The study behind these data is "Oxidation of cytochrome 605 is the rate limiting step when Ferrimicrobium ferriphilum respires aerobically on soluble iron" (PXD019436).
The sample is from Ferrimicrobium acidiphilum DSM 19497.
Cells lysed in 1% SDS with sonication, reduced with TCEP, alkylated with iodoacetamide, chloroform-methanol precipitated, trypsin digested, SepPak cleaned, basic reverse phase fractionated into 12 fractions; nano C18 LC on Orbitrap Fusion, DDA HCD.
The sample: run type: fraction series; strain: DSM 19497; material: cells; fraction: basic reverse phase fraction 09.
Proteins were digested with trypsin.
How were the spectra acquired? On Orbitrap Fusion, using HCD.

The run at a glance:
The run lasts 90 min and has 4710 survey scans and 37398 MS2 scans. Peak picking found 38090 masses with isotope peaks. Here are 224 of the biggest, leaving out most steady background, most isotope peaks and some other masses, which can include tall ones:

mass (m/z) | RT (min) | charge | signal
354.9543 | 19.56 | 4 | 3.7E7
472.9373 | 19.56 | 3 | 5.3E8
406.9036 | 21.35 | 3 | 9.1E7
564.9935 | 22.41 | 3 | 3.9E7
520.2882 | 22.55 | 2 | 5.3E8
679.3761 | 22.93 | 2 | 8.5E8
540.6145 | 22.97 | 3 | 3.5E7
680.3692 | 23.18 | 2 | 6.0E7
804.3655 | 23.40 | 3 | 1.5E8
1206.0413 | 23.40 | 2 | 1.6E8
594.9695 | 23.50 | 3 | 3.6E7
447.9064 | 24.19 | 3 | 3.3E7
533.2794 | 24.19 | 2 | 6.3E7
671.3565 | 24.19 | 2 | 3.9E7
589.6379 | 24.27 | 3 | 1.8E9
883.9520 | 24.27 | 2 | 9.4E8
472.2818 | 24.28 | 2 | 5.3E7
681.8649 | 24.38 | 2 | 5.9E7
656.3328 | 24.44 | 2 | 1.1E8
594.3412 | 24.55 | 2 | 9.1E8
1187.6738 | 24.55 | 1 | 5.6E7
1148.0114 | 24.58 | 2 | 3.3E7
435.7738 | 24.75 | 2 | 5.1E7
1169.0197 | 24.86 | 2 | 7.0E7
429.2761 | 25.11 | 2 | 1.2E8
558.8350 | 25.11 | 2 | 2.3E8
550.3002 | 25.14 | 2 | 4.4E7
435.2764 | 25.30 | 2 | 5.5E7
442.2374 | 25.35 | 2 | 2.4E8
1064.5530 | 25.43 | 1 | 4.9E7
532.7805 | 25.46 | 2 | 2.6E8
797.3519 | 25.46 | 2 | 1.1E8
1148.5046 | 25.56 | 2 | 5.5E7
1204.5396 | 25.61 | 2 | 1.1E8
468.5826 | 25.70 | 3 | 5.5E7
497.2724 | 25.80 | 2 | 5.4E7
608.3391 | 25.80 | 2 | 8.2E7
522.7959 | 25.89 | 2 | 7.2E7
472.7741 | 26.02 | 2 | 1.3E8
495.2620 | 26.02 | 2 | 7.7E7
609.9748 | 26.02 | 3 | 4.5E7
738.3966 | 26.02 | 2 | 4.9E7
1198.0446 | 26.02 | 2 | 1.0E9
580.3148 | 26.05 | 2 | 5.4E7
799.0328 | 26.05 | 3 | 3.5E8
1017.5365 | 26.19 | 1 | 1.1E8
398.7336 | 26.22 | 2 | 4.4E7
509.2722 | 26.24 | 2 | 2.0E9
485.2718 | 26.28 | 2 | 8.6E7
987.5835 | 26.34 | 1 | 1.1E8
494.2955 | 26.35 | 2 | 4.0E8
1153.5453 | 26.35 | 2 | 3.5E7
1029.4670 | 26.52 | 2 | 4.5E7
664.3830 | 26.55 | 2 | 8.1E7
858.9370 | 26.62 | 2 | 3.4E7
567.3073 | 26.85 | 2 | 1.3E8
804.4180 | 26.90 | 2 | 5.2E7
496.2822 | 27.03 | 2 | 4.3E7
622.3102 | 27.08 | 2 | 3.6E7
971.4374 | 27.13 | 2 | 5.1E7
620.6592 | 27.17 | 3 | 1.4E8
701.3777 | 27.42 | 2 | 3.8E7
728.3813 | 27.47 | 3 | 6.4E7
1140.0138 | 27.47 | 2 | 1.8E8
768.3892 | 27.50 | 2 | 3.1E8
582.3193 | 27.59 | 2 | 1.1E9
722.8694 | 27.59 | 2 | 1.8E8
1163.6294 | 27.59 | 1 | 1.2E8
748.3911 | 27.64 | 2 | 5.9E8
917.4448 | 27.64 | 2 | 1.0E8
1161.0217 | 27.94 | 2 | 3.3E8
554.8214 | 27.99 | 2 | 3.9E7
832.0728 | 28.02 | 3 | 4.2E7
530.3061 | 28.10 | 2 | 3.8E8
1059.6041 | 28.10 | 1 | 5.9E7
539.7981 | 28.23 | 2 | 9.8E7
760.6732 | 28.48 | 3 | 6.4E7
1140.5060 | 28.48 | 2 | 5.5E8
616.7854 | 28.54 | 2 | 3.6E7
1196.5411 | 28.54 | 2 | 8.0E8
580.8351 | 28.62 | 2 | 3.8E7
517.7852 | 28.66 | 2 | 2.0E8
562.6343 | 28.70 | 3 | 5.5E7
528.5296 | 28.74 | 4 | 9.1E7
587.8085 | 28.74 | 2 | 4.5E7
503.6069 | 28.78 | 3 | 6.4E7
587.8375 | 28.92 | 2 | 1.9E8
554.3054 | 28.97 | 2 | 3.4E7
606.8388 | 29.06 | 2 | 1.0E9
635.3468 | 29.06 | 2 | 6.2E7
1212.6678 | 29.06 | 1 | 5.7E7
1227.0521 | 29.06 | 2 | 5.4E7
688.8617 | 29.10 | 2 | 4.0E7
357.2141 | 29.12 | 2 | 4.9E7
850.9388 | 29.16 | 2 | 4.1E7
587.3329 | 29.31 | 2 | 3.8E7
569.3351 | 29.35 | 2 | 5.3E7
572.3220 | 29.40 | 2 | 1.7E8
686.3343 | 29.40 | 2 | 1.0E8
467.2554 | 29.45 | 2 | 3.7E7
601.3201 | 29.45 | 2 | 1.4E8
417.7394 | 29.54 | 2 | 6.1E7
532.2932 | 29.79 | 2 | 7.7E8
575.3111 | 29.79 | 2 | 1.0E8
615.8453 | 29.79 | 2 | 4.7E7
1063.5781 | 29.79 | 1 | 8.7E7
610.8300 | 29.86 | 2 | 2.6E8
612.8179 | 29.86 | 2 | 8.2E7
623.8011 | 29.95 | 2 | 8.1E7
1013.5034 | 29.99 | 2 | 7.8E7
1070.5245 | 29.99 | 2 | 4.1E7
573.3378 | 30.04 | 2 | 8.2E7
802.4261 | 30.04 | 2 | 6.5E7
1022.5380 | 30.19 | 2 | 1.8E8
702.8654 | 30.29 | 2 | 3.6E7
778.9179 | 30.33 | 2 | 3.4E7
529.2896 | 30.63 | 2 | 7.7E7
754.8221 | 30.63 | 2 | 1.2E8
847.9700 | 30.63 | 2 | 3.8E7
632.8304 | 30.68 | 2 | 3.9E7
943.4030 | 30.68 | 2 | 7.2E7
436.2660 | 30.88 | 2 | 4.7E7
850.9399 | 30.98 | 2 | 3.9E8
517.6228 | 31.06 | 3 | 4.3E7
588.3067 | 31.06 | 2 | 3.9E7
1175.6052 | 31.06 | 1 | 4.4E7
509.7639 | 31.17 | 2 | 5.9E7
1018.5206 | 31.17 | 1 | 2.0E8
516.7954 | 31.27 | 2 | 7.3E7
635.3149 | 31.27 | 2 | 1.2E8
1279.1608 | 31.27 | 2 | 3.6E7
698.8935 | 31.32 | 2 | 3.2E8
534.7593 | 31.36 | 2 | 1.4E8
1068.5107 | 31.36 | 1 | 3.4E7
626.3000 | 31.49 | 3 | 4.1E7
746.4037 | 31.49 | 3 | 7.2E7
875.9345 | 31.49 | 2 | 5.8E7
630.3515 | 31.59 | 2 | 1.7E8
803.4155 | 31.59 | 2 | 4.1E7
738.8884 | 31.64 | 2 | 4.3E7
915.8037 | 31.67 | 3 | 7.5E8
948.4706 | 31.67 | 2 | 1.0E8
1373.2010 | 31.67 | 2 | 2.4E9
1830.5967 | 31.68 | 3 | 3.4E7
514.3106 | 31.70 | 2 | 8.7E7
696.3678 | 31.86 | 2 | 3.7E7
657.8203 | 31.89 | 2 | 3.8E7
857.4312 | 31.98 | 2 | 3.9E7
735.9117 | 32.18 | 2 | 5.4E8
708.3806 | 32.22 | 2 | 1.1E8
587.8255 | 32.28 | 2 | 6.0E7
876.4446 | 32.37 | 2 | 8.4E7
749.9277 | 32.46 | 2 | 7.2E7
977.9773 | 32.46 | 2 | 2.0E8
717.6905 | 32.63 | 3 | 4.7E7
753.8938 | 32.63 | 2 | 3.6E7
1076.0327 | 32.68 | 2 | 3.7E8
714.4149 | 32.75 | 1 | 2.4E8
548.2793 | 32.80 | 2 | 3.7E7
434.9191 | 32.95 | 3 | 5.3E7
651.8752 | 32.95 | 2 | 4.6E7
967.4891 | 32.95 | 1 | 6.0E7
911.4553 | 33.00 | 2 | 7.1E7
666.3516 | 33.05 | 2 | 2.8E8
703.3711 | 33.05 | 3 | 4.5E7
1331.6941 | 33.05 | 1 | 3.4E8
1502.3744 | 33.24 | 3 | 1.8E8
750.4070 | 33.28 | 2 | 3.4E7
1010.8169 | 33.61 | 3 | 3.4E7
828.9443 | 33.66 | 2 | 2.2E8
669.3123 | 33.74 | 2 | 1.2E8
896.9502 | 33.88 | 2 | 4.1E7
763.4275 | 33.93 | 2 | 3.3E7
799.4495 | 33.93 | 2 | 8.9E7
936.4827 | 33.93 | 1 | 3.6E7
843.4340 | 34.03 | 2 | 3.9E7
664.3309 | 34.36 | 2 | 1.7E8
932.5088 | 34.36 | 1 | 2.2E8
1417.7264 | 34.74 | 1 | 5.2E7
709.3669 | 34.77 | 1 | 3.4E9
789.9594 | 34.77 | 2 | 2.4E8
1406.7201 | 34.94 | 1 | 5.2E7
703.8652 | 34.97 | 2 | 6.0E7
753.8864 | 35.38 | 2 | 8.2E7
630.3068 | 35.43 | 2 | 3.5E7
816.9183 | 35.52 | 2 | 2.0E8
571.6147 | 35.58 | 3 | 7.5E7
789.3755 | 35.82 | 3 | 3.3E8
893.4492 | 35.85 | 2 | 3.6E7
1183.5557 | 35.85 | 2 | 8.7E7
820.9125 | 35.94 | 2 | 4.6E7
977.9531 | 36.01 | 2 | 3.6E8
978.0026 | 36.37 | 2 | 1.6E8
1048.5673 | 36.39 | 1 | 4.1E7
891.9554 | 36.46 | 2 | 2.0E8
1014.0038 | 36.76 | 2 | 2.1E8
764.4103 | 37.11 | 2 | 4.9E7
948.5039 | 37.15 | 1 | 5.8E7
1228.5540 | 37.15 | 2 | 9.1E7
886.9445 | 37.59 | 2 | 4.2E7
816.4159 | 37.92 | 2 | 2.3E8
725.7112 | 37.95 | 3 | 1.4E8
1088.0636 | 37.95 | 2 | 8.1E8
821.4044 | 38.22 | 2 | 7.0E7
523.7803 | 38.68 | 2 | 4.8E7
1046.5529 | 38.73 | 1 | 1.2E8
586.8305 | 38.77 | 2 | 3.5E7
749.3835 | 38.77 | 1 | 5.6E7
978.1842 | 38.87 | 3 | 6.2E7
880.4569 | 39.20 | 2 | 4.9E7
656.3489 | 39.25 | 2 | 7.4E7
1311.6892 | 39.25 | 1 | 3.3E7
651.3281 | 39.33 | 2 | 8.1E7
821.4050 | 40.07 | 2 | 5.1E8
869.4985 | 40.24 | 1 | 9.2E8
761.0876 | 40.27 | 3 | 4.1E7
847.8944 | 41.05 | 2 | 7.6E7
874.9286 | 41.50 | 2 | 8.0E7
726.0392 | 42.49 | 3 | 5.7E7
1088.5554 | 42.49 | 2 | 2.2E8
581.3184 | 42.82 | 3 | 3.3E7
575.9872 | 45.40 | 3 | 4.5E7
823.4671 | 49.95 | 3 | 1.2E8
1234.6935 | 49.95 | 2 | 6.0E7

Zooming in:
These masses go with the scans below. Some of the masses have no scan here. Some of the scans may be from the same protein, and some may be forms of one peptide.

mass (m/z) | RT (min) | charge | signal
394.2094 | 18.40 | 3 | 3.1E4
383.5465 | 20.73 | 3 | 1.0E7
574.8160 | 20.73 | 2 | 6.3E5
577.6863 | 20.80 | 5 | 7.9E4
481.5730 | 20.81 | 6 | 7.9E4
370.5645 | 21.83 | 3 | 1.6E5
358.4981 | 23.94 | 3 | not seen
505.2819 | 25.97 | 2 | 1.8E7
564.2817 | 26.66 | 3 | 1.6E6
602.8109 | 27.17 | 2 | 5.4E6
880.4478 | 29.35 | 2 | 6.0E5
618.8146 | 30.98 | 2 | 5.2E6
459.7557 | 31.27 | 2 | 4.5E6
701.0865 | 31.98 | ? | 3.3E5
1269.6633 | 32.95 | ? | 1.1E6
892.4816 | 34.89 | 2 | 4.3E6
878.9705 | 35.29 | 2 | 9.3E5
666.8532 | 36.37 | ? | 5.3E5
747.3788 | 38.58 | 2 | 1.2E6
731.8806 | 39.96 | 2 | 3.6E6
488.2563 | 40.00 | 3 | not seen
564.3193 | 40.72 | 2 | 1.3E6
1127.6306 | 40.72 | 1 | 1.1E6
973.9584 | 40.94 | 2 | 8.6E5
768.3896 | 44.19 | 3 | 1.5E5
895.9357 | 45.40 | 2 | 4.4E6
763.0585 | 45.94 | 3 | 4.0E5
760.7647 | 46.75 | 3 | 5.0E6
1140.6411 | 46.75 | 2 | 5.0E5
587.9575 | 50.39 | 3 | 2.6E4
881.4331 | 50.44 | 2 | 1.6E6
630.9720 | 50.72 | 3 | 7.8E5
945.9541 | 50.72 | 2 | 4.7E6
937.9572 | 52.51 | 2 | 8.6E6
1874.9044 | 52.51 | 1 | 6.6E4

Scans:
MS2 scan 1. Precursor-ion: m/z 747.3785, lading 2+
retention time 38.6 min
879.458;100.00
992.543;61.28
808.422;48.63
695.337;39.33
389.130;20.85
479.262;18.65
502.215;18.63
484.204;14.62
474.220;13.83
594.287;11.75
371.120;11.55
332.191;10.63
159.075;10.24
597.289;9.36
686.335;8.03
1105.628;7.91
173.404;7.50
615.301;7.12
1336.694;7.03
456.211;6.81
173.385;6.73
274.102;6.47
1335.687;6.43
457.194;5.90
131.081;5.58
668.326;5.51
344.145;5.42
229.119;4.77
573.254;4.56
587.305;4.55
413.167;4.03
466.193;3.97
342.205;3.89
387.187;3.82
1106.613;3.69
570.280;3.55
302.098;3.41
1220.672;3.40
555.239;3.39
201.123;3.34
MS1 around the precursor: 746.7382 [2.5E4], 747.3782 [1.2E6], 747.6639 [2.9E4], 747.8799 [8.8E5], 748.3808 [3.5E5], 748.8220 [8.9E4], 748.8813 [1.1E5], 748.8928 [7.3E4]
Peptide call: SADDLLAITN(deam)FGQK
Reliability: almost certain, 99%
Protein: DNA-directed RNA polymerase subunit alpha (rpoA, A0A0D8FWV2)
Fragment assignments: 332.191: y_3, 479.262: y_4, 594.287: y_5, 695.337: y_6, 808.422: y_7, 879.458: y_8, 992.543: y_9, 1105.628: y_10, 1335.687: y_12, 159.075: b_2, 274.102: b_3, 389.130: b_4, 502.215: b_5, 615.301: b_6, 686.335: b_7, 371.120: b_4-H2O, 484.204: b_5-H2O, 597.289: b_6-H2O, 668.326: b_7-H2O, 131.081: a_2, 474.220: a_5, 587.305: a_6, 201.123: DL-CO internal, 229.119: DL internal, 302.098: ADD internal, 342.205: DLL internal, 344.145: DDL internal, 1336.694: y_12 M+1

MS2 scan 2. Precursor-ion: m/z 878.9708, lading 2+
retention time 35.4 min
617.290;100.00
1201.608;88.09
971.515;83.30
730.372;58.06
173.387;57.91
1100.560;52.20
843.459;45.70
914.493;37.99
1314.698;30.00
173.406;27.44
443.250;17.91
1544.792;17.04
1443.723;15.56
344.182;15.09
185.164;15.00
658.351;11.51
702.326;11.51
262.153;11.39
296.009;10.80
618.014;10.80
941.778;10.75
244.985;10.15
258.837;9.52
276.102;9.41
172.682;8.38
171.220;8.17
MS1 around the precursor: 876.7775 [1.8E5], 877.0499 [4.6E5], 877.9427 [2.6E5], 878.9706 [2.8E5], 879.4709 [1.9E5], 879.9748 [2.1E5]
Peptide call: LVTELTEGALLPEESR
Reliability: almost certain, 99%
Protein: Cyclic di-GMP phosphodiesterase Gmr (gmr3, A0A0D8FV49)
Fragment assignments: 262.153: y_2, 617.290: y_5, 730.372: y_6, 971.515: y_9, 1100.560: y_10, 1201.608: y_11, 1314.698: y_12, 1443.723: y_13, 1544.792: y_14, 443.250: b_4, 843.459: b_8, 914.493: b_9, 185.164: a_2, 344.182: TEL internal

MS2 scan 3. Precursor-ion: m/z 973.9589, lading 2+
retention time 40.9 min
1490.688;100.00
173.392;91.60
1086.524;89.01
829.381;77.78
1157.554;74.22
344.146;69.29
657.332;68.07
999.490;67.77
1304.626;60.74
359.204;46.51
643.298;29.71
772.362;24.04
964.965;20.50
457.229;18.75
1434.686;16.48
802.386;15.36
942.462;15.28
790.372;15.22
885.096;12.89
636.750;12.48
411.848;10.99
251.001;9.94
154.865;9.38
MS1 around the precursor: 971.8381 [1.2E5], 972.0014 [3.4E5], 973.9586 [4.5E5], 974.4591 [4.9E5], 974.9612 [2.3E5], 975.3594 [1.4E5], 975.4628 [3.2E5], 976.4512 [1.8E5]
Peptide call: DDLIGEFASGLGDGPGSPSR
Reliability: almost certain, 99%
Protein: Orc1-like AAA ATPase domain-containing protein (FEAC_20330, A0A0D8FSQ2)
Fragment assignments: 359.204: y_3, 657.332: y_7, 772.362: y_8, 829.381: y_9, 942.462: y_10, 999.490: y_11, 1086.524: y_12, 1157.554: y_13, 1304.626: y_14, 1490.688: y_16, 802.386: y_17(2+), 344.146: b_3, 457.229: b_4, 643.298: b_6, 790.372: b_7, 964.965: prec-H2O(2+)

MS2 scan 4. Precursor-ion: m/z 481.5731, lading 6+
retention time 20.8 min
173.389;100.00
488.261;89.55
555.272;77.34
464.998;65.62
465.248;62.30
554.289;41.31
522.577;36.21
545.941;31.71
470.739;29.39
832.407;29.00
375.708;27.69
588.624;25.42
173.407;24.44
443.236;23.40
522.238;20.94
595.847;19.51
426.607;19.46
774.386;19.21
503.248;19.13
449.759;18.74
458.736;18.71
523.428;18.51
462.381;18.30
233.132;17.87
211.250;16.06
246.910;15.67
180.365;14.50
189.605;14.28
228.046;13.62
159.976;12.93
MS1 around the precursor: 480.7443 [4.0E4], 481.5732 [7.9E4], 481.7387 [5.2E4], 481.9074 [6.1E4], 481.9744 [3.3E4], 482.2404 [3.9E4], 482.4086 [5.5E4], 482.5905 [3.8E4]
Peptide call: IAHLTHDGAADNPGHGVVM(ox)PQGIHGGPGR
Reliability: highly likely, 90%
Protein: 3,4-dehydroadipyl-CoA semialdehyde dehydrogenase (boxD, A0A0D8FS84)
Fragment assignments: 443.236: y_5, 375.708: y_8(2+), 488.261: y_10(2+), 458.736: b_9(2+), 503.248: b_15(3+), 522.238: b_16(3+), 832.407: b_17(2+), 555.272: b_17(3+)

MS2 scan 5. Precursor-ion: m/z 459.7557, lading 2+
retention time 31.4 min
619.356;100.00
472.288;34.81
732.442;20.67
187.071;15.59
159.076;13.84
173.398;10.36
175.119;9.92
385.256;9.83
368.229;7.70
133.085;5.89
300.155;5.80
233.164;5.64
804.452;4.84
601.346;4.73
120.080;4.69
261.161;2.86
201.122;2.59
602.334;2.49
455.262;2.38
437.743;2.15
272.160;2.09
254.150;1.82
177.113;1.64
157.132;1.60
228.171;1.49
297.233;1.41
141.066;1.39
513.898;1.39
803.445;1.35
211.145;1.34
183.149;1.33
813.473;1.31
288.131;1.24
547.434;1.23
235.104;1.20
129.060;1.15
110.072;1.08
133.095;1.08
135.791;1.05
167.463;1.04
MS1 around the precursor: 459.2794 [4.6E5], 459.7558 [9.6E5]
Peptide call: DAIFSPIR
Reliability: almost certain, 99%
Protein: DNA-directed RNA polymerase subunit alpha (rpoA, A0A0D8FWV2)
Fragment assignments: 175.119: y_1, 385.256: y_3, 472.288: y_4, 619.356: y_5, 732.442: y_6, 187.071: b_2, 300.155: b_3, 368.229: y_3-NH3, 455.262: y_4-NH3, 601.346: y_5-H2O, 602.334: y_5-NH3, 159.076: a_2, 272.160: a_3, 183.149: PI-CO internal, 211.145: PI internal, 233.164: IF-CO internal, 261.161: IF internal, 120.080: immonium F

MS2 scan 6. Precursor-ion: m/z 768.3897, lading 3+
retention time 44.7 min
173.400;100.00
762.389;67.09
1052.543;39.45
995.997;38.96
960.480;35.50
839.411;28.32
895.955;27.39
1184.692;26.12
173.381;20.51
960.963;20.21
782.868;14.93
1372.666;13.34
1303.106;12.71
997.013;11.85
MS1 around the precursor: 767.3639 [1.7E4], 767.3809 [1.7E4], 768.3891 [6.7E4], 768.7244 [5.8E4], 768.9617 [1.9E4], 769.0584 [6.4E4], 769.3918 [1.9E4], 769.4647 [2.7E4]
Peptide call: QALAEIISQ(deam)VEALDM(ox)DEVRR
Reliability: more likely than not, 75%
Lower-ranked matches: none of these - less likely, 25%
Protein: Thioredoxin (trxC, A0A0D8FYM1), if the peptide is right
Fragment assignments: 782.868: y_13(2+), 839.411: y_14(2+), 895.955: y_15(2+), 960.480: y_16(2+), 995.997: y_17(2+), 1052.543: y_18(2+), 762.389: prec-H2O(3+)

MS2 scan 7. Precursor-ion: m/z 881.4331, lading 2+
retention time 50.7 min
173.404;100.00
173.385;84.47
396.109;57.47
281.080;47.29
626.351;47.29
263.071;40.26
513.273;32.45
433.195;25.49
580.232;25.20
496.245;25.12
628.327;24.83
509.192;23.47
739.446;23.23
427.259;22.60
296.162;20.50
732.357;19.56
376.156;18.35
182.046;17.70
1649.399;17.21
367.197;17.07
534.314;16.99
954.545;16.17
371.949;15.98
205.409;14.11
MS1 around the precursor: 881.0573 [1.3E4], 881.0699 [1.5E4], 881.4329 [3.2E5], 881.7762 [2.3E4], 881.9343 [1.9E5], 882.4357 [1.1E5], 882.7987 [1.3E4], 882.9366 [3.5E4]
Peptide call: QALAEIISQVEALDM(ox)D
Reliability: highly likely, 90%
Protein: Thioredoxin (trxC, A0A0D8FYM1)
Fragment assignments: 281.080: y_2, 396.109: y_3, 509.192: y_4, 580.232: y_5, 513.273: b_5, 626.351: b_6, 739.446: b_7, 263.071: y_2-H2O, 296.162: b_3-NH3, 367.197: b_4-NH3, 496.245: b_5-NH3, 376.156: LDM(ox) internal, 427.259: LAEI internal

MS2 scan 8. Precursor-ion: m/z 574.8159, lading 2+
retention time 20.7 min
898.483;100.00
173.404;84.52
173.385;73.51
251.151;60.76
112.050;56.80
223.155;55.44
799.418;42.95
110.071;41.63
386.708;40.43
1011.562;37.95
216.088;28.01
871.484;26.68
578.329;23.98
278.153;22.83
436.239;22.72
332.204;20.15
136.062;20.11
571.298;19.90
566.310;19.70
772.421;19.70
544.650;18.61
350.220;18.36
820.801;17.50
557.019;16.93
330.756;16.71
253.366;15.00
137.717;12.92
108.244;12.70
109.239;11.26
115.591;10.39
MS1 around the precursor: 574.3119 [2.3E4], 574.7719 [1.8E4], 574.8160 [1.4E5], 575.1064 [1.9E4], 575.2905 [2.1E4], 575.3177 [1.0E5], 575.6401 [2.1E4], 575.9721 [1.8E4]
Peptide call: HLVLDHGVMK
Reliability: almost certain, 99%
Protein: Membrane protein insertase YidC (yidC, A0A0D8FU09)
Fragment assignments: 278.153: y_2, 571.298: y_5, 799.418: y_7, 898.483: y_8, 1011.562: y_9, 251.151: b_2, 350.220: b_3, 578.329: b_5, 772.421: b_7, 386.708: b_7(2+), 871.484: b_8, 436.239: b_8(2+), 332.204: b_3-H2O, 223.155: a_2, 566.310: prec-NH3(2+), 110.071: immonium H

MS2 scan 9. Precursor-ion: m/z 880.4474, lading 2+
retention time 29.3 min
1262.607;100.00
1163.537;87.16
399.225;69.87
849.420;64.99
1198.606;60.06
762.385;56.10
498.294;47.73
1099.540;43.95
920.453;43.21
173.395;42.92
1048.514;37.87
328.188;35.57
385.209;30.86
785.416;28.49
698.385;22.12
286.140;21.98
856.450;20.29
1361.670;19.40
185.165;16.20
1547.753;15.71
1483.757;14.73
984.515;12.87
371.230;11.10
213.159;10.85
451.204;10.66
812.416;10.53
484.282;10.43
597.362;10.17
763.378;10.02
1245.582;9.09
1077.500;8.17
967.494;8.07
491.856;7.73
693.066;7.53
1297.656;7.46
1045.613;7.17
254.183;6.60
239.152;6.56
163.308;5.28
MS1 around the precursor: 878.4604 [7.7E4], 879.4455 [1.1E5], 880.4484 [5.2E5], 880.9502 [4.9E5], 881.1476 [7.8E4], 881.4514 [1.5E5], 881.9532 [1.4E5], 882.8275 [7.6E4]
Peptide call: VIDAVVDQASPTLEM(ox)R
Reliability: almost certain, 99%
Protein: Putative methyltransferase YcgJ (ycgJ, A0A0D8FXX4)
Fragment assignments: 762.385: y_6, 849.420: y_7, 920.453: y_8, 1048.514: y_9, 1163.537: y_10, 1262.607: y_11, 1361.670: y_12, 1547.753: y_14, 213.159: b_2, 328.188: b_3, 399.225: b_4, 498.294: b_5, 597.362: b_6, 698.385: y_6-CH4SO, 785.416: y_7-CH4SO, 856.450: y_8-CH4SO, 984.515: y_9-CH4SO, 1099.540: y_10-CH4SO, 1198.606: y_11-CH4SO, 1245.582: y_11-NH3, 185.165: a_2, 371.230: a_4, 286.140: DAV internal, 385.209: DAVV internal

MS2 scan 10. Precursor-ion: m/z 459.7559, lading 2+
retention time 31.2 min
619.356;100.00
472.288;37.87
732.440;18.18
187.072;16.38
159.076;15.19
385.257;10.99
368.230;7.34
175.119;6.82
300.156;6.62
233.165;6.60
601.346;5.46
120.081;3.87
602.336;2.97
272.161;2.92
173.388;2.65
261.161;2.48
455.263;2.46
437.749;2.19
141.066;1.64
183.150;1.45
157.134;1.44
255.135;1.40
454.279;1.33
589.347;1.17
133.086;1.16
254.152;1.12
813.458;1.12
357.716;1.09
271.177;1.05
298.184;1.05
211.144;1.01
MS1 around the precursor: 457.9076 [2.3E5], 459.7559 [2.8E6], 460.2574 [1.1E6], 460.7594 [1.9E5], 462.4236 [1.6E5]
The same precursor as scan 5 and at about the same time. The peaks in common include that scan's b_2, b_3, y_1, y_3, y_4, y_5 and y_6.
Peptide call: DAIFSPIR
Reliability: almost certain, 99%
Protein: DNA-directed RNA polymerase subunit alpha (rpoA, A0A0D8FWV2)
Fragment assignments: 175.119: y_1, 385.257: y_3, 472.288: y_4, 619.356: y_5, 732.440: y_6, 187.072: b_2, 300.156: b_3, 271.177: y_2-NH3, 368.230: y_3-NH3, 454.279: y_4-H2O, 455.263: y_4-NH3, 601.346: y_5-H2O, 357.716: y_6-H2O(2+), 159.076: a_2, 272.161: a_3, 183.150: PI-CO internal, 211.144: PI internal, 233.165: IF-CO internal, 261.161: IF internal, 120.081: immonium F

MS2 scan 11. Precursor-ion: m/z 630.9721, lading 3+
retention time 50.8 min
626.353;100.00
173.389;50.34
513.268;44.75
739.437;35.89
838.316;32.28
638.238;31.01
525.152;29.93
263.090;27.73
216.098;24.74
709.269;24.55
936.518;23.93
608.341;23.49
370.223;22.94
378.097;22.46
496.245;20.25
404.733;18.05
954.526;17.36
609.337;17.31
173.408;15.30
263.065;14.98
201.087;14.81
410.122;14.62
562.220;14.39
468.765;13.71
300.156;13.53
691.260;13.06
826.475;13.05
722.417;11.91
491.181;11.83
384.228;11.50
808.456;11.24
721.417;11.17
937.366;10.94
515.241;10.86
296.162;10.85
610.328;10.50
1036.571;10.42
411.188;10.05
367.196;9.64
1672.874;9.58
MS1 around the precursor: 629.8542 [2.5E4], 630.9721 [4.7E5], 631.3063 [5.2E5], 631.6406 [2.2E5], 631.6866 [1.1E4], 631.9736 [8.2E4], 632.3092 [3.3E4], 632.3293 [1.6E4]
Relative to scan 7, this peptide measures about 129.04 Da heavier. The peaks in common include scan 7's b_5, b_6 and b_7. Shifted by that mass: that scan's y_2 to 410.122 (y_3 here), y_3 to 525.152 (y_4 here), y_4 to 638.238 (y_5 here), y_5 to 709.269 (y_6 here).
Peptide call: QALAEIISQVEALDM(ox)DE
Reliability: almost certain, 99%
Protein: Thioredoxin (trxC, A0A0D8FYM1)
Fragment assignments: 263.090: y_2, 410.122: y_3, 525.152: y_4, 638.238: y_5, 709.269: y_6, 838.316: y_7, 937.366: y_8, 384.228: b_4, 513.268: b_5, 626.353: b_6, 739.437: b_7, 826.475: b_8, 954.526: b_9, 691.260: y_6-H2O, 296.162: b_3-NH3, 367.196: b_4-NH3, 496.245: b_5-NH3, 608.341: b_6-H2O, 721.417: b_7-H2O, 722.417: b_7-NH3, 808.456: b_8-H2O, 936.518: b_9-H2O, 1036.571: b_10-NH3, 201.087: AE internal, 216.098: SQ internal, 300.156: VEA internal, 378.097: DM(ox)D internal, 491.181: LDM(ox)D internal

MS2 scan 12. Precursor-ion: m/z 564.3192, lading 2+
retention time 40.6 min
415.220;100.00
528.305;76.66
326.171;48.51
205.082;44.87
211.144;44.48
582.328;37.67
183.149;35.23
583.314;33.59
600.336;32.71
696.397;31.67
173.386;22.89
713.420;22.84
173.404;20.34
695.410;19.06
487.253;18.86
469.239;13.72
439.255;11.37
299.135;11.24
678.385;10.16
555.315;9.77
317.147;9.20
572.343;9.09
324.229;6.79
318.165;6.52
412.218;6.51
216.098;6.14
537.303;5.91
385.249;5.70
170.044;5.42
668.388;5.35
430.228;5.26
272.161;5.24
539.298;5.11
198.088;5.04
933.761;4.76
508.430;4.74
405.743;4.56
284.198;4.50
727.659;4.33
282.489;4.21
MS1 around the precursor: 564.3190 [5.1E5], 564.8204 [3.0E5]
Peptide call: TNTIGIIPIDA
Reliability: almost certain, 99%
Protein: DNA-directed RNA polymerase subunit alpha (rpoA, A0A0D8FWV2)
Fragment assignments: 205.082: y_2, 318.165: y_3, 415.220: y_4, 528.305: y_5, 216.098: b_2, 317.147: b_3, 430.228: b_4, 487.253: b_5, 600.336: b_6, 713.420: b_7, 198.088: b_2-H2O, 299.135: b_3-H2O, 412.218: b_4-H2O, 469.239: b_5-H2O, 582.328: b_6-H2O, 583.314: b_6-NH3, 695.410: b_7-H2O, 696.397: b_7-NH3, 572.343: a_6, 555.315: prec-H2O(2+), 183.149: IP-CO internal, 211.144: IP internal, 272.161: TIG internal, 284.198: IGI internal, 324.229: IIP internal, 326.171: PID internal, 439.255: IPID internal

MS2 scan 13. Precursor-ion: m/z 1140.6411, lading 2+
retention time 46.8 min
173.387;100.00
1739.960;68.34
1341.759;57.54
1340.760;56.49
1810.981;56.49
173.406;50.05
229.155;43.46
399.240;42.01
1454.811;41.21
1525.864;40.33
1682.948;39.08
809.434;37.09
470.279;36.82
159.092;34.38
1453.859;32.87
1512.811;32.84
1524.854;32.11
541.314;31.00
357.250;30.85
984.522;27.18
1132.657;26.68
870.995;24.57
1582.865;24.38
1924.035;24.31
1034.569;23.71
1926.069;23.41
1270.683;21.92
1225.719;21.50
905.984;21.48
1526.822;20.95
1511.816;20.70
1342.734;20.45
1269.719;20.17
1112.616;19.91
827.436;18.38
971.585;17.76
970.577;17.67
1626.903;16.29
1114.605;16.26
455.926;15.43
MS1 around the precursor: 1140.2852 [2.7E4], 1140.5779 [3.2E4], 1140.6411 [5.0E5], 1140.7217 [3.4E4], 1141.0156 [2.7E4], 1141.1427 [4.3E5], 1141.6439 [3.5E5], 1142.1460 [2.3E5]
Peptide call: VLWAAGGTAIAEGISHYILKPL
Reliability: almost certain, 99%
Protein: Undecaprenyl-diphosphatase BcrC (bcrC, A0A0D8FUM3)
Fragment assignments: 229.155: y_2, 357.250: y_3, 970.577: y_8, 1269.719: y_11, 1340.760: y_12, 1453.859: y_13, 1524.854: y_14, 1682.948: y_16, 1739.960: y_17, 1034.569: y_20(2+), 399.240: b_3, 470.279: b_4, 541.314: b_5, 827.436: b_9, 1810.981: b_18, 905.984: b_18(2+), 1924.035: b_19, 809.434: b_9-H2O, 159.092: immonium W, 971.585: y_8 M+1, 1341.759: y_12 M+1, 1525.864: y_14 M+1

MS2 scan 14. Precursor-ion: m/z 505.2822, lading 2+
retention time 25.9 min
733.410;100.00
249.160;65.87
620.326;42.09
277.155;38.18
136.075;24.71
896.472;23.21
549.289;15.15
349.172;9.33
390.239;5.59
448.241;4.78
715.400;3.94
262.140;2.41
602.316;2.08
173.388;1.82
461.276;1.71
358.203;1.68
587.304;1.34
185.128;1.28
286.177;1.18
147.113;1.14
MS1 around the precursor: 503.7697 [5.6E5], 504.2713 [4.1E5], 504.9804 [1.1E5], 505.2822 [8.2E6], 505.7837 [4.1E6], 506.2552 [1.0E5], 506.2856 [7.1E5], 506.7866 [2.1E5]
Peptide call: LYLATVSDK
Reliability: almost certain, 99%
Protein: DNA-directed RNA polymerase subunit alpha (rpoA, A0A0D8FWV2)
Fragment assignments: 147.113: y_1, 262.140: y_2, 349.172: y_3, 448.241: y_4, 549.289: y_5, 620.326: y_6, 733.410: y_7, 896.472: y_8, 277.155: b_2, 390.239: b_3, 461.276: b_4, 602.316: y_6-H2O, 715.400: y_7-H2O, 358.203: y_7-H2O(2+), 249.160: a_2, 185.128: LA internal, 286.177: LAT internal, 136.075: immonium Y

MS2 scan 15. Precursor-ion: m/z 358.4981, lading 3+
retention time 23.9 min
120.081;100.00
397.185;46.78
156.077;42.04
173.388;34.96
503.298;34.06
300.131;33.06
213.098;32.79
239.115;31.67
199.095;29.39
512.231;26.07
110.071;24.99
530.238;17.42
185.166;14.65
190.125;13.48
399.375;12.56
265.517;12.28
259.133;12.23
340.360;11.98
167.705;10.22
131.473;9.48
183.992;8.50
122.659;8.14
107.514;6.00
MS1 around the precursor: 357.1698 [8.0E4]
Peptide call: THGFSFPSGH
Reliability: almost certain, 99%
Protein: Undecaprenyl-diphosphatase BcrC (bcrC, A0A0D8FUM3)
Fragment assignments: 156.077: y_1, 213.098: y_2, 300.131: y_3, 397.185: y_4, 199.095: y_4(2+), 239.115: b_2, 530.238: b_5, 512.231: b_5-H2O, 110.071: immonium H, 120.081: immonium F

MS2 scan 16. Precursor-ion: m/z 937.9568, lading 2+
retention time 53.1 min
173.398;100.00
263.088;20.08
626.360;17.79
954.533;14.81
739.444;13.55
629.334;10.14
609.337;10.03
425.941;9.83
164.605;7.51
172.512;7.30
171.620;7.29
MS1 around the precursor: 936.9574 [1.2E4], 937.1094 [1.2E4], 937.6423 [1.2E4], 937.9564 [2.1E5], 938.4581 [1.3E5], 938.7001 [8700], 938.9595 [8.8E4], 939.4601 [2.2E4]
Relative to scan 11, this peptide measures about 16.00 Da lighter. Shared peaks include that scan's b_6, b_7, b_9 and y_2.
Peptide call: QALAEIISQVEALDMDE
Reliability: highly likely, 90%
Protein: Thioredoxin (trxC, A0A0D8FYM1)
Fragment assignments: 263.088: y_2, 626.360: b_6, 739.444: b_7, 954.533: b_9

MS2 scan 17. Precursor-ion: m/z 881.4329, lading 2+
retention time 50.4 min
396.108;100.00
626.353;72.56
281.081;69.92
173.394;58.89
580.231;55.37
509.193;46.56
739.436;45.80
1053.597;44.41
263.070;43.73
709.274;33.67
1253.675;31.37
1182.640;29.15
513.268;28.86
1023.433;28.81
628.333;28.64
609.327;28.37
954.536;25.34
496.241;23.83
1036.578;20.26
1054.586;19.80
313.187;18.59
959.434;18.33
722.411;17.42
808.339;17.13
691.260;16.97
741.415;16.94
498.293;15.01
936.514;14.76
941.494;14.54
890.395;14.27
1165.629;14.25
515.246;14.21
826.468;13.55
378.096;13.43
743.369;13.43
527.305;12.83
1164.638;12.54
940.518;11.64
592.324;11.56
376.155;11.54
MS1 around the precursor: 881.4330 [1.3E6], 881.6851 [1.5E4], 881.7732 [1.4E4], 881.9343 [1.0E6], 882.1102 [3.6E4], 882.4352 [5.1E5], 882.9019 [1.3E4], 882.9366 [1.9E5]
Same precursor as scan 7 and at about the same time. Recurring here: scan 7's b_5, b_6, b_7, y_2, y_3, y_4 and y_5.
Peptide call: QALAEIISQVEALDM(ox)D
Reliability: almost certain, 99%
Protein: Thioredoxin (trxC, A0A0D8FYM1)
Fragment assignments: 281.081: y_2, 396.108: y_3, 509.193: y_4, 580.231: y_5, 709.274: y_6, 808.339: y_7, 1023.433: y_9, 313.187: b_3, 513.268: b_5, 626.353: b_6, 739.436: b_7, 826.468: b_8, 954.536: b_9, 1053.597: b_10, 1182.640: b_11, 1253.675: b_12, 263.070: y_2-H2O, 378.096: y_3-H2O, 691.260: y_6-H2O, 959.434: y_9-CH4SO, 496.241: b_5-NH3, 609.327: b_6-NH3, 722.411: b_7-NH3, 936.514: b_9-H2O, 1036.578: b_10-NH3, 1164.638: b_11-H2O, 376.155: LDM(ox) internal

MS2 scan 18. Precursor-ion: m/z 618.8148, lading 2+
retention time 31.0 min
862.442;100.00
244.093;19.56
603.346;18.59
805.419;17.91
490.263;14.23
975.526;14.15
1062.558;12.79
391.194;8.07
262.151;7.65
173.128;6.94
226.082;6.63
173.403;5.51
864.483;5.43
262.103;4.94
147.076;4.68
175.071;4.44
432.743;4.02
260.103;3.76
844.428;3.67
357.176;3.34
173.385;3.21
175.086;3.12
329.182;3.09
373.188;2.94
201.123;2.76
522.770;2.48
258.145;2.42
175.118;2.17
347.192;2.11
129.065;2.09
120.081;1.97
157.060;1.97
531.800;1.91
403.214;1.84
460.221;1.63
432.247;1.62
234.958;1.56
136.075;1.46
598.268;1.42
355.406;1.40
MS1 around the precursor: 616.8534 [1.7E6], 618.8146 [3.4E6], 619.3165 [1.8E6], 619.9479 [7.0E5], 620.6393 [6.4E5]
Peptide call: SSSIGW(ox)LVESR
Reliability: highly likely, 90%
Protein: Undecaprenyl-diphosphatase BcrC (bcrC, A0A0D8FUM3)
Fragment assignments: 175.118: y_1, 262.151: y_2, 391.194: y_3, 490.263: y_4, 603.346: y_5, 805.419: y_6, 403.214: y_6(2+), 862.442: y_7, 975.526: y_8, 1062.558: y_9, 175.071: b_2, 262.103: b_3, 844.428: y_7-H2O, 157.060: b_2-H2O, 244.093: b_3-H2O, 357.176: b_4-H2O, 147.076: a_2, 173.128: SI-CO internal, 201.123: SI internal, 258.145: SIG internal, 260.103: GW(ox) internal, 373.188: IGW(ox) internal, 460.221: SIGW(ox) internal

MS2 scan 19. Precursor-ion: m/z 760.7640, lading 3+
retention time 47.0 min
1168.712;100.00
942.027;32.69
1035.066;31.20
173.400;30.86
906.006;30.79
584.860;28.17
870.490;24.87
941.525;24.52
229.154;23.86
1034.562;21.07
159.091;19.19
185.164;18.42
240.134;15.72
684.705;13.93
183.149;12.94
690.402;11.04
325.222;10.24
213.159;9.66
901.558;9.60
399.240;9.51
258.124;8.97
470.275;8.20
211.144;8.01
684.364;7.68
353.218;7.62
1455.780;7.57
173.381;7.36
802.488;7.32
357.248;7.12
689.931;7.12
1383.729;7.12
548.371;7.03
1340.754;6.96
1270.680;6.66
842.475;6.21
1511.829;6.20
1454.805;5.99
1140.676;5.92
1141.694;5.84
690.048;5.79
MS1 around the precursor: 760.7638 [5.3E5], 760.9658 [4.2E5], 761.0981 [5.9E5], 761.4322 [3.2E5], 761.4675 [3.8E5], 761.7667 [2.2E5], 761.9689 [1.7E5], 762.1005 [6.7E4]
The same neutral mass as scan 13, at another charge and at about the same time. The peaks in common include that scan's b_3, b_4, y_2, y_3, y_12 and y_20(2+).
Peptide call: VLWAAGGTAIAEGISHYILKPL
Reliability: highly likely, 90%
Protein: Undecaprenyl-diphosphatase BcrC (bcrC, A0A0D8FUM3)
Fragment assignments: 229.154: y_2, 357.248: y_3, 1140.676: y_10, 1340.754: y_12, 870.490: y_17(2+), 906.006: y_18(2+), 941.525: y_19(2+), 1034.562: y_20(2+), 690.048: y_20(3+), 213.159: b_2, 399.240: b_3, 470.275: b_4, 211.144: y_2-H2O, 185.164: a_2, 159.091: immonium W, 942.027: y_19(2+) M+1, 1035.066: y_20(2+) M+1

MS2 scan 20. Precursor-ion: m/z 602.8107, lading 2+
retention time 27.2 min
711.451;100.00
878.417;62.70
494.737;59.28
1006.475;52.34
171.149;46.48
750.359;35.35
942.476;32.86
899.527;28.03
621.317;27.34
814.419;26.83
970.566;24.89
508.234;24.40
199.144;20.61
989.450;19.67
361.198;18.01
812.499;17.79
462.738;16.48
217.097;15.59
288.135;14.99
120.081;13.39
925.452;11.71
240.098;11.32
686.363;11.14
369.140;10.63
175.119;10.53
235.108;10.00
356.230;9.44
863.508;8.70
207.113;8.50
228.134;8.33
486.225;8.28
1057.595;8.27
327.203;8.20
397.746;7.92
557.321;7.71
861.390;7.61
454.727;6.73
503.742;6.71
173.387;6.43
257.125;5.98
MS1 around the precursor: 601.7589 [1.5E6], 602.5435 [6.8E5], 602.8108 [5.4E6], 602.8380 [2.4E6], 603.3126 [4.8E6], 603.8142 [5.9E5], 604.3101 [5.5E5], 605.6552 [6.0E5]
Peptide call: VVQQELM(ox)WR
Reliability: almost certain, 99%
Protein: Membrane protein insertase YidC (yidC, A0A0D8FU09)
Fragment assignments: 175.119: y_1, 361.198: y_2, 508.234: y_3, 621.317: y_4, 750.359: y_5, 878.417: y_6, 1006.475: y_7, 503.742: y_7(2+), 199.144: b_2, 327.203: b_3, 557.321: y_4-CH4SO, 686.363: y_5-CH4SO, 814.419: y_6-CH4SO, 861.390: y_6-NH3, 942.476: y_7-CH4SO, 989.450: y_7-NH3, 494.737: y_7-H2O(2+), 171.149: a_2, 228.134: VQ internal, 257.125: QQ internal
Likely interfering peptide: FSASTPAAVVVR, 2+, precursor 602.84. Ions: 235.108: b_2, 711.451: y_7, 812.499: y_8, 899.527: y_9, 970.566: y_10, 1057.595: y_11

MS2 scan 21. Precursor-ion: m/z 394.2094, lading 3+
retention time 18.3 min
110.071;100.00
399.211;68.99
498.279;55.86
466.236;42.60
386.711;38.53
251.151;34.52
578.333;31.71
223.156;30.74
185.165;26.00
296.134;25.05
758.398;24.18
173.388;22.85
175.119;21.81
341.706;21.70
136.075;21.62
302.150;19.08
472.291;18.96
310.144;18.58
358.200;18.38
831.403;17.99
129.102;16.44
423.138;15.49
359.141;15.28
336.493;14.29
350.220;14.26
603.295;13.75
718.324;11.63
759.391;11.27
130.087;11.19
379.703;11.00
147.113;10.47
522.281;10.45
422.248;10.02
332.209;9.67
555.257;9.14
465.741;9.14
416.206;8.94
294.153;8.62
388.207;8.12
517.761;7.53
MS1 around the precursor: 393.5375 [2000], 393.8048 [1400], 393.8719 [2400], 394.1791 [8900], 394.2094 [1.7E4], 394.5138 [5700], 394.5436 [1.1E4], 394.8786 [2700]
Compared with scan 8, the neutral mass is about 31.99 Da heavier. Recurring here: that scan's b_2, b_3, b_5 and b_7(2+). Shifted by that mass: scan 8's y_2 to 310.144, y_5 to 603.295, y_7 to 831.403.
Peptide call: HLVLDHGVM(diox)K
Reliability: highly likely, 90%
Protein: Membrane protein insertase YidC (yidC, A0A0D8FU09)
Fragment assignments: 147.113: y_1, 310.144: y_2, 466.236: y_4, 603.295: y_5, 302.150: y_5(2+), 718.324: y_6, 831.403: y_7, 416.206: y_7(2+), 465.741: y_8(2+), 522.281: y_9(2+), 251.151: b_2, 350.220: b_3, 578.333: b_5, 358.200: b_6(2+), 386.711: b_7(2+), 517.761: b_9(2+), 129.102: y_1-H2O, 130.087: y_1-NH3, 332.209: b_3-H2O, 223.156: a_2, 388.207: prec-H2O(3+), 110.071: immonium H

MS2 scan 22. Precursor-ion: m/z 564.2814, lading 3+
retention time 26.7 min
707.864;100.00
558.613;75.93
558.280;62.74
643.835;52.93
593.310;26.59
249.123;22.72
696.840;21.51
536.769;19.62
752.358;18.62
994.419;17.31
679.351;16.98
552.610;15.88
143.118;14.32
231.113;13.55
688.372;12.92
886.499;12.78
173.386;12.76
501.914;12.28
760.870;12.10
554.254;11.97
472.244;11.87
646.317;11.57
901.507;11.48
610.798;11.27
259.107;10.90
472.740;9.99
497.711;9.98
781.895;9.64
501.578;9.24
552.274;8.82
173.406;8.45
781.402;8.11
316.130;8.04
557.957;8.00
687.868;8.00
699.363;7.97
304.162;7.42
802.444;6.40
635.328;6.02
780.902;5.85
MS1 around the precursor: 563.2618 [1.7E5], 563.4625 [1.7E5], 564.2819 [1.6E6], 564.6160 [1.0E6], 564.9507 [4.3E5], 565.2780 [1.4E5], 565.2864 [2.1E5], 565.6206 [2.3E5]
Peptide call: EFGATLQHAFREER
Reliability: almost certain, 99%
Protein: Orc1-like AAA ATPase domain-containing protein (FEAC_20330, A0A0D8FSQ2)
Fragment assignments: 304.162: y_2, 472.740: y_7(2+), 536.769: y_8(2+), 593.310: y_9(2+), 643.835: y_10(2+), 679.351: y_11(2+), 707.864: y_12(2+), 472.244: y_12(3+), 781.402: y_13(2+), 635.328: y_10-NH3(2+), 259.107: b_2-H2O, 316.130: b_3-H2O, 249.123: a_2, 558.280: prec-H2O(3+), 558.613: prec-H2O(3+) M+1

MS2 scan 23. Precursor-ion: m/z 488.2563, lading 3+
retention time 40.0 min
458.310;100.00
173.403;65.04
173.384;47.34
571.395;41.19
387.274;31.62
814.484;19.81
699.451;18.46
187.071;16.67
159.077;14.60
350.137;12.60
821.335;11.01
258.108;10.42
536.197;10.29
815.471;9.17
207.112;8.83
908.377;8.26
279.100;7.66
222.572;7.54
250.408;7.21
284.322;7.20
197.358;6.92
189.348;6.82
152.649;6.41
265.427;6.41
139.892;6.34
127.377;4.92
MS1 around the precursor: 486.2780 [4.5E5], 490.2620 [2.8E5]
Peptide call: DAAYDIDGAIAVLR
Reliability: almost certain, 99%
Protein: 3,4-dehydroadipyl-CoA semialdehyde dehydrogenase (boxD, A0A0D8FS84)
Fragment assignments: 387.274: y_3, 458.310: y_4, 571.395: y_5, 699.451: y_7, 814.484: y_8, 187.071: b_2, 258.108: b_3, 536.197: b_5, 821.335: b_8, 159.077: a_2, 279.100: YD internal, 350.137: AYD internal

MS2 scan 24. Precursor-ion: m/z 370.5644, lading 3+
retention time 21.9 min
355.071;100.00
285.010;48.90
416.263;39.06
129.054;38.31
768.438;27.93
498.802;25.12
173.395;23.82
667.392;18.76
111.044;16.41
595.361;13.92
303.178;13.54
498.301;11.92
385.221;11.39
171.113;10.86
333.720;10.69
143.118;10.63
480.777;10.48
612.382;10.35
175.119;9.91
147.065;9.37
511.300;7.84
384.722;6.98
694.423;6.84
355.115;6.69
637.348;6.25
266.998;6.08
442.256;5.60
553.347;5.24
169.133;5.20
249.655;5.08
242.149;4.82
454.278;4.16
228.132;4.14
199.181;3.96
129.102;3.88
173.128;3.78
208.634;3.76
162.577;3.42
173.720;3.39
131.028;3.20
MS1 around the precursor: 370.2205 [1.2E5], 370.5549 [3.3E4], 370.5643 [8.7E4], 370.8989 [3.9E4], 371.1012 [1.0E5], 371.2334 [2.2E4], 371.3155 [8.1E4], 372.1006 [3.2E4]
Peptide call: ILRDPVIQR
Reliability: almost certain, 99%
Protein: Enterobactin exporter EntS (entS, A0A0D8FYV5)
Fragment assignments: 175.119: y_1, 303.178: y_2, 416.263: y_3, 208.634: y_3(2+), 612.382: y_5, 442.256: y_7(2+), 498.802: y_8(2+), 498.301: b_4, 249.655: b_4(2+), 595.361: b_5, 694.423: b_6, 199.181: a_2, 385.221: LRD internal

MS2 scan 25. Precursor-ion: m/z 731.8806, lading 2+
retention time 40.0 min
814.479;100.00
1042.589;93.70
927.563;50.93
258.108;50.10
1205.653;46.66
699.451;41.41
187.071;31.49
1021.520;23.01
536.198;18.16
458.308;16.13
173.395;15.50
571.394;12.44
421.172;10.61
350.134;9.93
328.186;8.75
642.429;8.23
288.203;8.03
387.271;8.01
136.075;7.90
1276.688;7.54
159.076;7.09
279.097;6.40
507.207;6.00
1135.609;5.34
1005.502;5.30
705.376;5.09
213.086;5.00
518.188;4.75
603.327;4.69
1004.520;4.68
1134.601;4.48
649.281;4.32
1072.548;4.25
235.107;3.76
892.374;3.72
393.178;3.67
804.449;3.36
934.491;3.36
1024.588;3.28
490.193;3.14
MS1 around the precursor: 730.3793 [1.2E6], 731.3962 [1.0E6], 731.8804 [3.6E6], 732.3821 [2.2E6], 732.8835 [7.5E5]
The same neutral mass as scan 23, in a different charge state and at about the same time. Shared peaks include that scan's b_2, b_3, b_5, y_3, y_4, y_5, y_7 and y_8.
Peptide call: DAAYDIDGAIAVLR
Reliability: almost certain, 99%
Protein: 3,4-dehydroadipyl-CoA semialdehyde dehydrogenase (boxD, A0A0D8FS84)
Fragment assignments: 288.203: y_2, 387.271: y_3, 458.308: y_4, 571.394: y_5, 642.429: y_6, 699.451: y_7, 814.479: y_8, 927.563: y_9, 1042.589: y_10, 1205.653: y_11, 603.327: y_11(2+), 1276.688: y_12, 187.071: b_2, 258.108: b_3, 421.172: b_4, 536.198: b_5, 649.281: b_6, 892.374: b_9, 518.188: b_5-H2O, 159.076: a_2, 393.178: a_4, 235.107: AY internal, 279.097: YD internal, 350.134: AYD internal, 507.207: YDID internal, 136.075: immonium Y

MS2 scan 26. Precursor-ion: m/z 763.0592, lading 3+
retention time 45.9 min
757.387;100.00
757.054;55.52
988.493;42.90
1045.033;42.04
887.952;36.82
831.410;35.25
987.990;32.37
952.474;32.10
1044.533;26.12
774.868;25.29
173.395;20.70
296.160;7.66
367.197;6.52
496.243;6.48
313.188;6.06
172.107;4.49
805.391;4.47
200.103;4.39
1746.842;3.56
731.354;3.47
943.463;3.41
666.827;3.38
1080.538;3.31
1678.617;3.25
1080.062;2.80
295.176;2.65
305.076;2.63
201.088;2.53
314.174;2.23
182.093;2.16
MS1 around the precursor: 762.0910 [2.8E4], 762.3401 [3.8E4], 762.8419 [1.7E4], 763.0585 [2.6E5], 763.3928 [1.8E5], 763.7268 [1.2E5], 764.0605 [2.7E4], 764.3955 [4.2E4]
Peptide call: QALAEIISQ(deam)VEALDMDEVRR
Reliability: almost certain, 98%
Protein: Thioredoxin (trxC, A0A0D8FYM1)
Fragment assignments: 805.391: y_6, 666.827: y_11(2+), 731.354: y_12(2+), 774.868: y_13(2+), 831.410: y_14(2+), 887.952: y_15(2+), 952.474: y_16(2+), 987.990: y_17(2+), 1044.533: y_18(2+), 1080.062: y_19(2+), 200.103: b_2, 313.188: b_3, 943.463: y_16-H2O(2+), 182.093: b_2-H2O, 295.176: b_3-H2O, 296.160: b_3-NH3, 367.197: b_4-NH3, 496.243: b_5-NH3, 172.107: a_2, 757.054: prec-H2O(3+), 757.387: prec-NH3(3+), 201.088: AE internal, 988.493: y_17(2+) M+1, 1045.033: y_18(2+) M+1

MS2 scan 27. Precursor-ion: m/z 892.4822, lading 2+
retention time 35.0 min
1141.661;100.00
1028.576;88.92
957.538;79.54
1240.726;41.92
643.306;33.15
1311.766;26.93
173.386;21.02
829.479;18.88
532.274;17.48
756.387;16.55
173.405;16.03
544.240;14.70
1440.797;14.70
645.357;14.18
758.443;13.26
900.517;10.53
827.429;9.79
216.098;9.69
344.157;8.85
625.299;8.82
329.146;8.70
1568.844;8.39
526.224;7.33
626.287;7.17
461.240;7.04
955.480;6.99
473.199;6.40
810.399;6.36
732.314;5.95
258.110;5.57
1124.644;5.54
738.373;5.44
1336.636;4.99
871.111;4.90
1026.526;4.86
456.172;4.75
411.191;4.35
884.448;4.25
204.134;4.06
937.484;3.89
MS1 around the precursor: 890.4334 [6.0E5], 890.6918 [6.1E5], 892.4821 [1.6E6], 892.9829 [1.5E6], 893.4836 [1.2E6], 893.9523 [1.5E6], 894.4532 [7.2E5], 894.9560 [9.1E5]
Peptide call: SQQEAVIAGAALLAQEGK
Reliability: almost certain, 99%
Protein: 3,4-dehydroadipyl-CoA semialdehyde dehydrogenase (boxD, A0A0D8FS84)
Fragment assignments: 204.134: y_2, 461.240: y_4, 532.274: y_5, 645.357: y_6, 758.443: y_7, 829.479: y_8, 900.517: y_9, 957.538: y_10, 1028.576: y_11, 1141.661: y_12, 1240.726: y_13, 1311.766: y_14, 1440.797: y_15, 216.098: b_2, 344.157: b_3, 473.199: b_4, 544.240: b_5, 643.306: b_6, 756.387: b_7, 827.429: b_8, 884.448: b_9, 955.480: b_10, 1026.526: b_11, 1124.644: y_12-NH3, 456.172: b_4-NH3, 526.224: b_5-H2O, 625.299: b_6-H2O, 738.373: b_7-H2O, 810.399: b_8-NH3, 937.484: b_10-H2O, 258.110: QE internal, 329.146: QEA internal

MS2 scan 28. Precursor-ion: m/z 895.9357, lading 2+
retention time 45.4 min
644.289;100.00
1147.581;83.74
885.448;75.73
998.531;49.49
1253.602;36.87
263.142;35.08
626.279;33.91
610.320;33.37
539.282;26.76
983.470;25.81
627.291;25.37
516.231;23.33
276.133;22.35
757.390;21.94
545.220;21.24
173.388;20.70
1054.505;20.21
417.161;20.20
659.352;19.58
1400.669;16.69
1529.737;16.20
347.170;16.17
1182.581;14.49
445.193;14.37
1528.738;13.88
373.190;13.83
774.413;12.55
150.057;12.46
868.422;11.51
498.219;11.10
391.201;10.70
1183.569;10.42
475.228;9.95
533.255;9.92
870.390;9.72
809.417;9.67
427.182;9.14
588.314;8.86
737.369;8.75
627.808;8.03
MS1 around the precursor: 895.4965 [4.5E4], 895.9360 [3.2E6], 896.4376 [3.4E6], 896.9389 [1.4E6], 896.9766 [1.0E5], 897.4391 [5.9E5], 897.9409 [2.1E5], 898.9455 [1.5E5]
Peptide call: VDTEAQPELAQAFQIM
Reliability: almost certain, 99%
Protein: Thioredoxin (trxC, A0A0D8FYM1)
Fragment assignments: 150.057: y_1, 263.142: y_2, 391.201: y_3, 737.369: y_6, 1147.581: y_10, 445.193: b_4, 516.231: b_5, 644.289: b_6, 870.390: b_8, 983.470: b_9, 1054.505: b_10, 1253.602: b_12, 1400.669: b_13, 1528.738: b_14, 373.190: y_3-H2O, 427.182: b_4-H2O, 498.219: b_5-H2O, 626.279: b_6-H2O, 276.133: FQ internal, 347.170: QAF internal, 417.161: DTEA internal, 475.228: QAFQ internal, 539.282: PELAQ internal, 610.320: PELAQA internal, 1529.737: b_14 M+1

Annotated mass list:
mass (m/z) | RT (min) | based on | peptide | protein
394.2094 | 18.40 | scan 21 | HLVLDHGVM(diox)K | yidC
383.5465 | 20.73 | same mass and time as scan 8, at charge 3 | HLVLDHGVMK | yidC
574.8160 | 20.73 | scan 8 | HLVLDHGVMK | yidC
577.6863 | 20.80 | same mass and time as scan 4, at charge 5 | IAHLTHDGAADNPGHGVVM(ox)PQGIHGGPGR | boxD
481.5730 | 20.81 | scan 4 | IAHLTHDGAADNPGHGVVM(ox)PQGIHGGPGR | boxD
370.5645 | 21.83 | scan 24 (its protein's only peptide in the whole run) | ILRDPVIQR | entS (rests on one peptide)
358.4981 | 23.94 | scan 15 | THGFSFPSGH | bcrC
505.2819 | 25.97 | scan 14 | LYLATVSDK | rpoA
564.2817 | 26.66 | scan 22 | EFGATLQHAFREER | Orc1-like AAA ATPase domain-containing protein (A0A0D8FSQ2)
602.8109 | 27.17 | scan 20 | VVQQELM(ox)WR | yidC
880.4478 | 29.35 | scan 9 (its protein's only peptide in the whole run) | VIDAVVDQASPTLEM(ox)R | ycgJ (rests on one peptide)
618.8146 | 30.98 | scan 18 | SSSIGW(ox)LVESR | bcrC
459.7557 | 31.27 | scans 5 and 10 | DAIFSPIR | rpoA
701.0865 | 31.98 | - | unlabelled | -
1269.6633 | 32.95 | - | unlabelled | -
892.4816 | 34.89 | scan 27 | SQQEAVIAGAALLAQEGK | boxD
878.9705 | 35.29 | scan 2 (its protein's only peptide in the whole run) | LVTELTEGALLPEESR | gmr3 (rests on one peptide)
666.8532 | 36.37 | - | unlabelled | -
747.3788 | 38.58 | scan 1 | SADDLLAITN(deam)FGQK | rpoA
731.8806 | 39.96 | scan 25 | DAAYDIDGAIAVLR | boxD
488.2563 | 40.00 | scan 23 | DAAYDIDGAIAVLR | boxD
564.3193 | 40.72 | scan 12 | TNTIGIIPIDA | rpoA
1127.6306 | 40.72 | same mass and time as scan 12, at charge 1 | TNTIGIIPIDA | rpoA
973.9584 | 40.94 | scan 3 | DDLIGEFASGLGDGPGSPSR | Orc1-like AAA ATPase domain-containing protein (A0A0D8FSQ2)
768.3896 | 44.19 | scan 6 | QALAEIISQ(deam)VEALDM(ox)DEVRR (uncertain) | trxC, if the peptide is right
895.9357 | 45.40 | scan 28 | VDTEAQPELAQAFQIM | trxC
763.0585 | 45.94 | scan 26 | QALAEIISQ(deam)VEALDMDEVRR | trxC
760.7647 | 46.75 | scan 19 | VLWAAGGTAIAEGISHYILKPL | bcrC
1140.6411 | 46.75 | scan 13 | VLWAAGGTAIAEGISHYILKPL | bcrC
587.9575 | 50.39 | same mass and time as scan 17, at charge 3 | QALAEIISQVEALDM(ox)D | trxC
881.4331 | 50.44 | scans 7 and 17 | QALAEIISQVEALDM(ox)D | trxC
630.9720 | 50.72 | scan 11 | QALAEIISQVEALDM(ox)DE | trxC
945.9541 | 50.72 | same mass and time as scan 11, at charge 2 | QALAEIISQVEALDM(ox)DE | trxC
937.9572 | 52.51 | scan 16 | QALAEIISQVEALDMDE | trxC
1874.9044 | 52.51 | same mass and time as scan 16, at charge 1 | QALAEIISQVEALDMDE | trxC

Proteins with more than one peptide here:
- Scans 1, 5, 10, 12 and 14: 4 peptides of DNA-directed RNA polymerase subunit alpha (rpoA, A0A0D8FWV2). These scans cover residues 124-132, 156-172 and 279-292 of its 312 residues.
- Scans 3 and 22: 2 peptides of Orc1-like AAA ATPase domain-containing protein (FEAC_20330, A0A0D8FSQ2). These scans cover residues 21-40 and 165-178 of its 398 residues.
- Scans 4, 23, 25 and 27: 3 peptides of 3,4-dehydroadipyl-CoA semialdehyde dehydrogenase (boxD, A0A0D8FS84). These scans cover residues 96-109, 341-358 and 454-482 of its 522 residues.
- Scans 7, 11, 16, 17, 26 and 28: 4 peptides of Thioredoxin (trxC, A0A0D8FYM1). These scans cover residues 55-70 and 94-113 of its 123 residues. Scan 6 may belong here too.
- Scans 8, 20 and 21: 2 peptides of Membrane protein insertase YidC (yidC, A0A0D8FU09). These scans cover residues 144-153 and 242-250 of its 330 residues.
- Scans 13, 15, 18 and 19: 3 peptides of Undecaprenyl-diphosphatase BcrC (bcrC, A0A0D8FUM3). These scans cover residues 65-86, 106-115 and 192-202 of its 213 residues.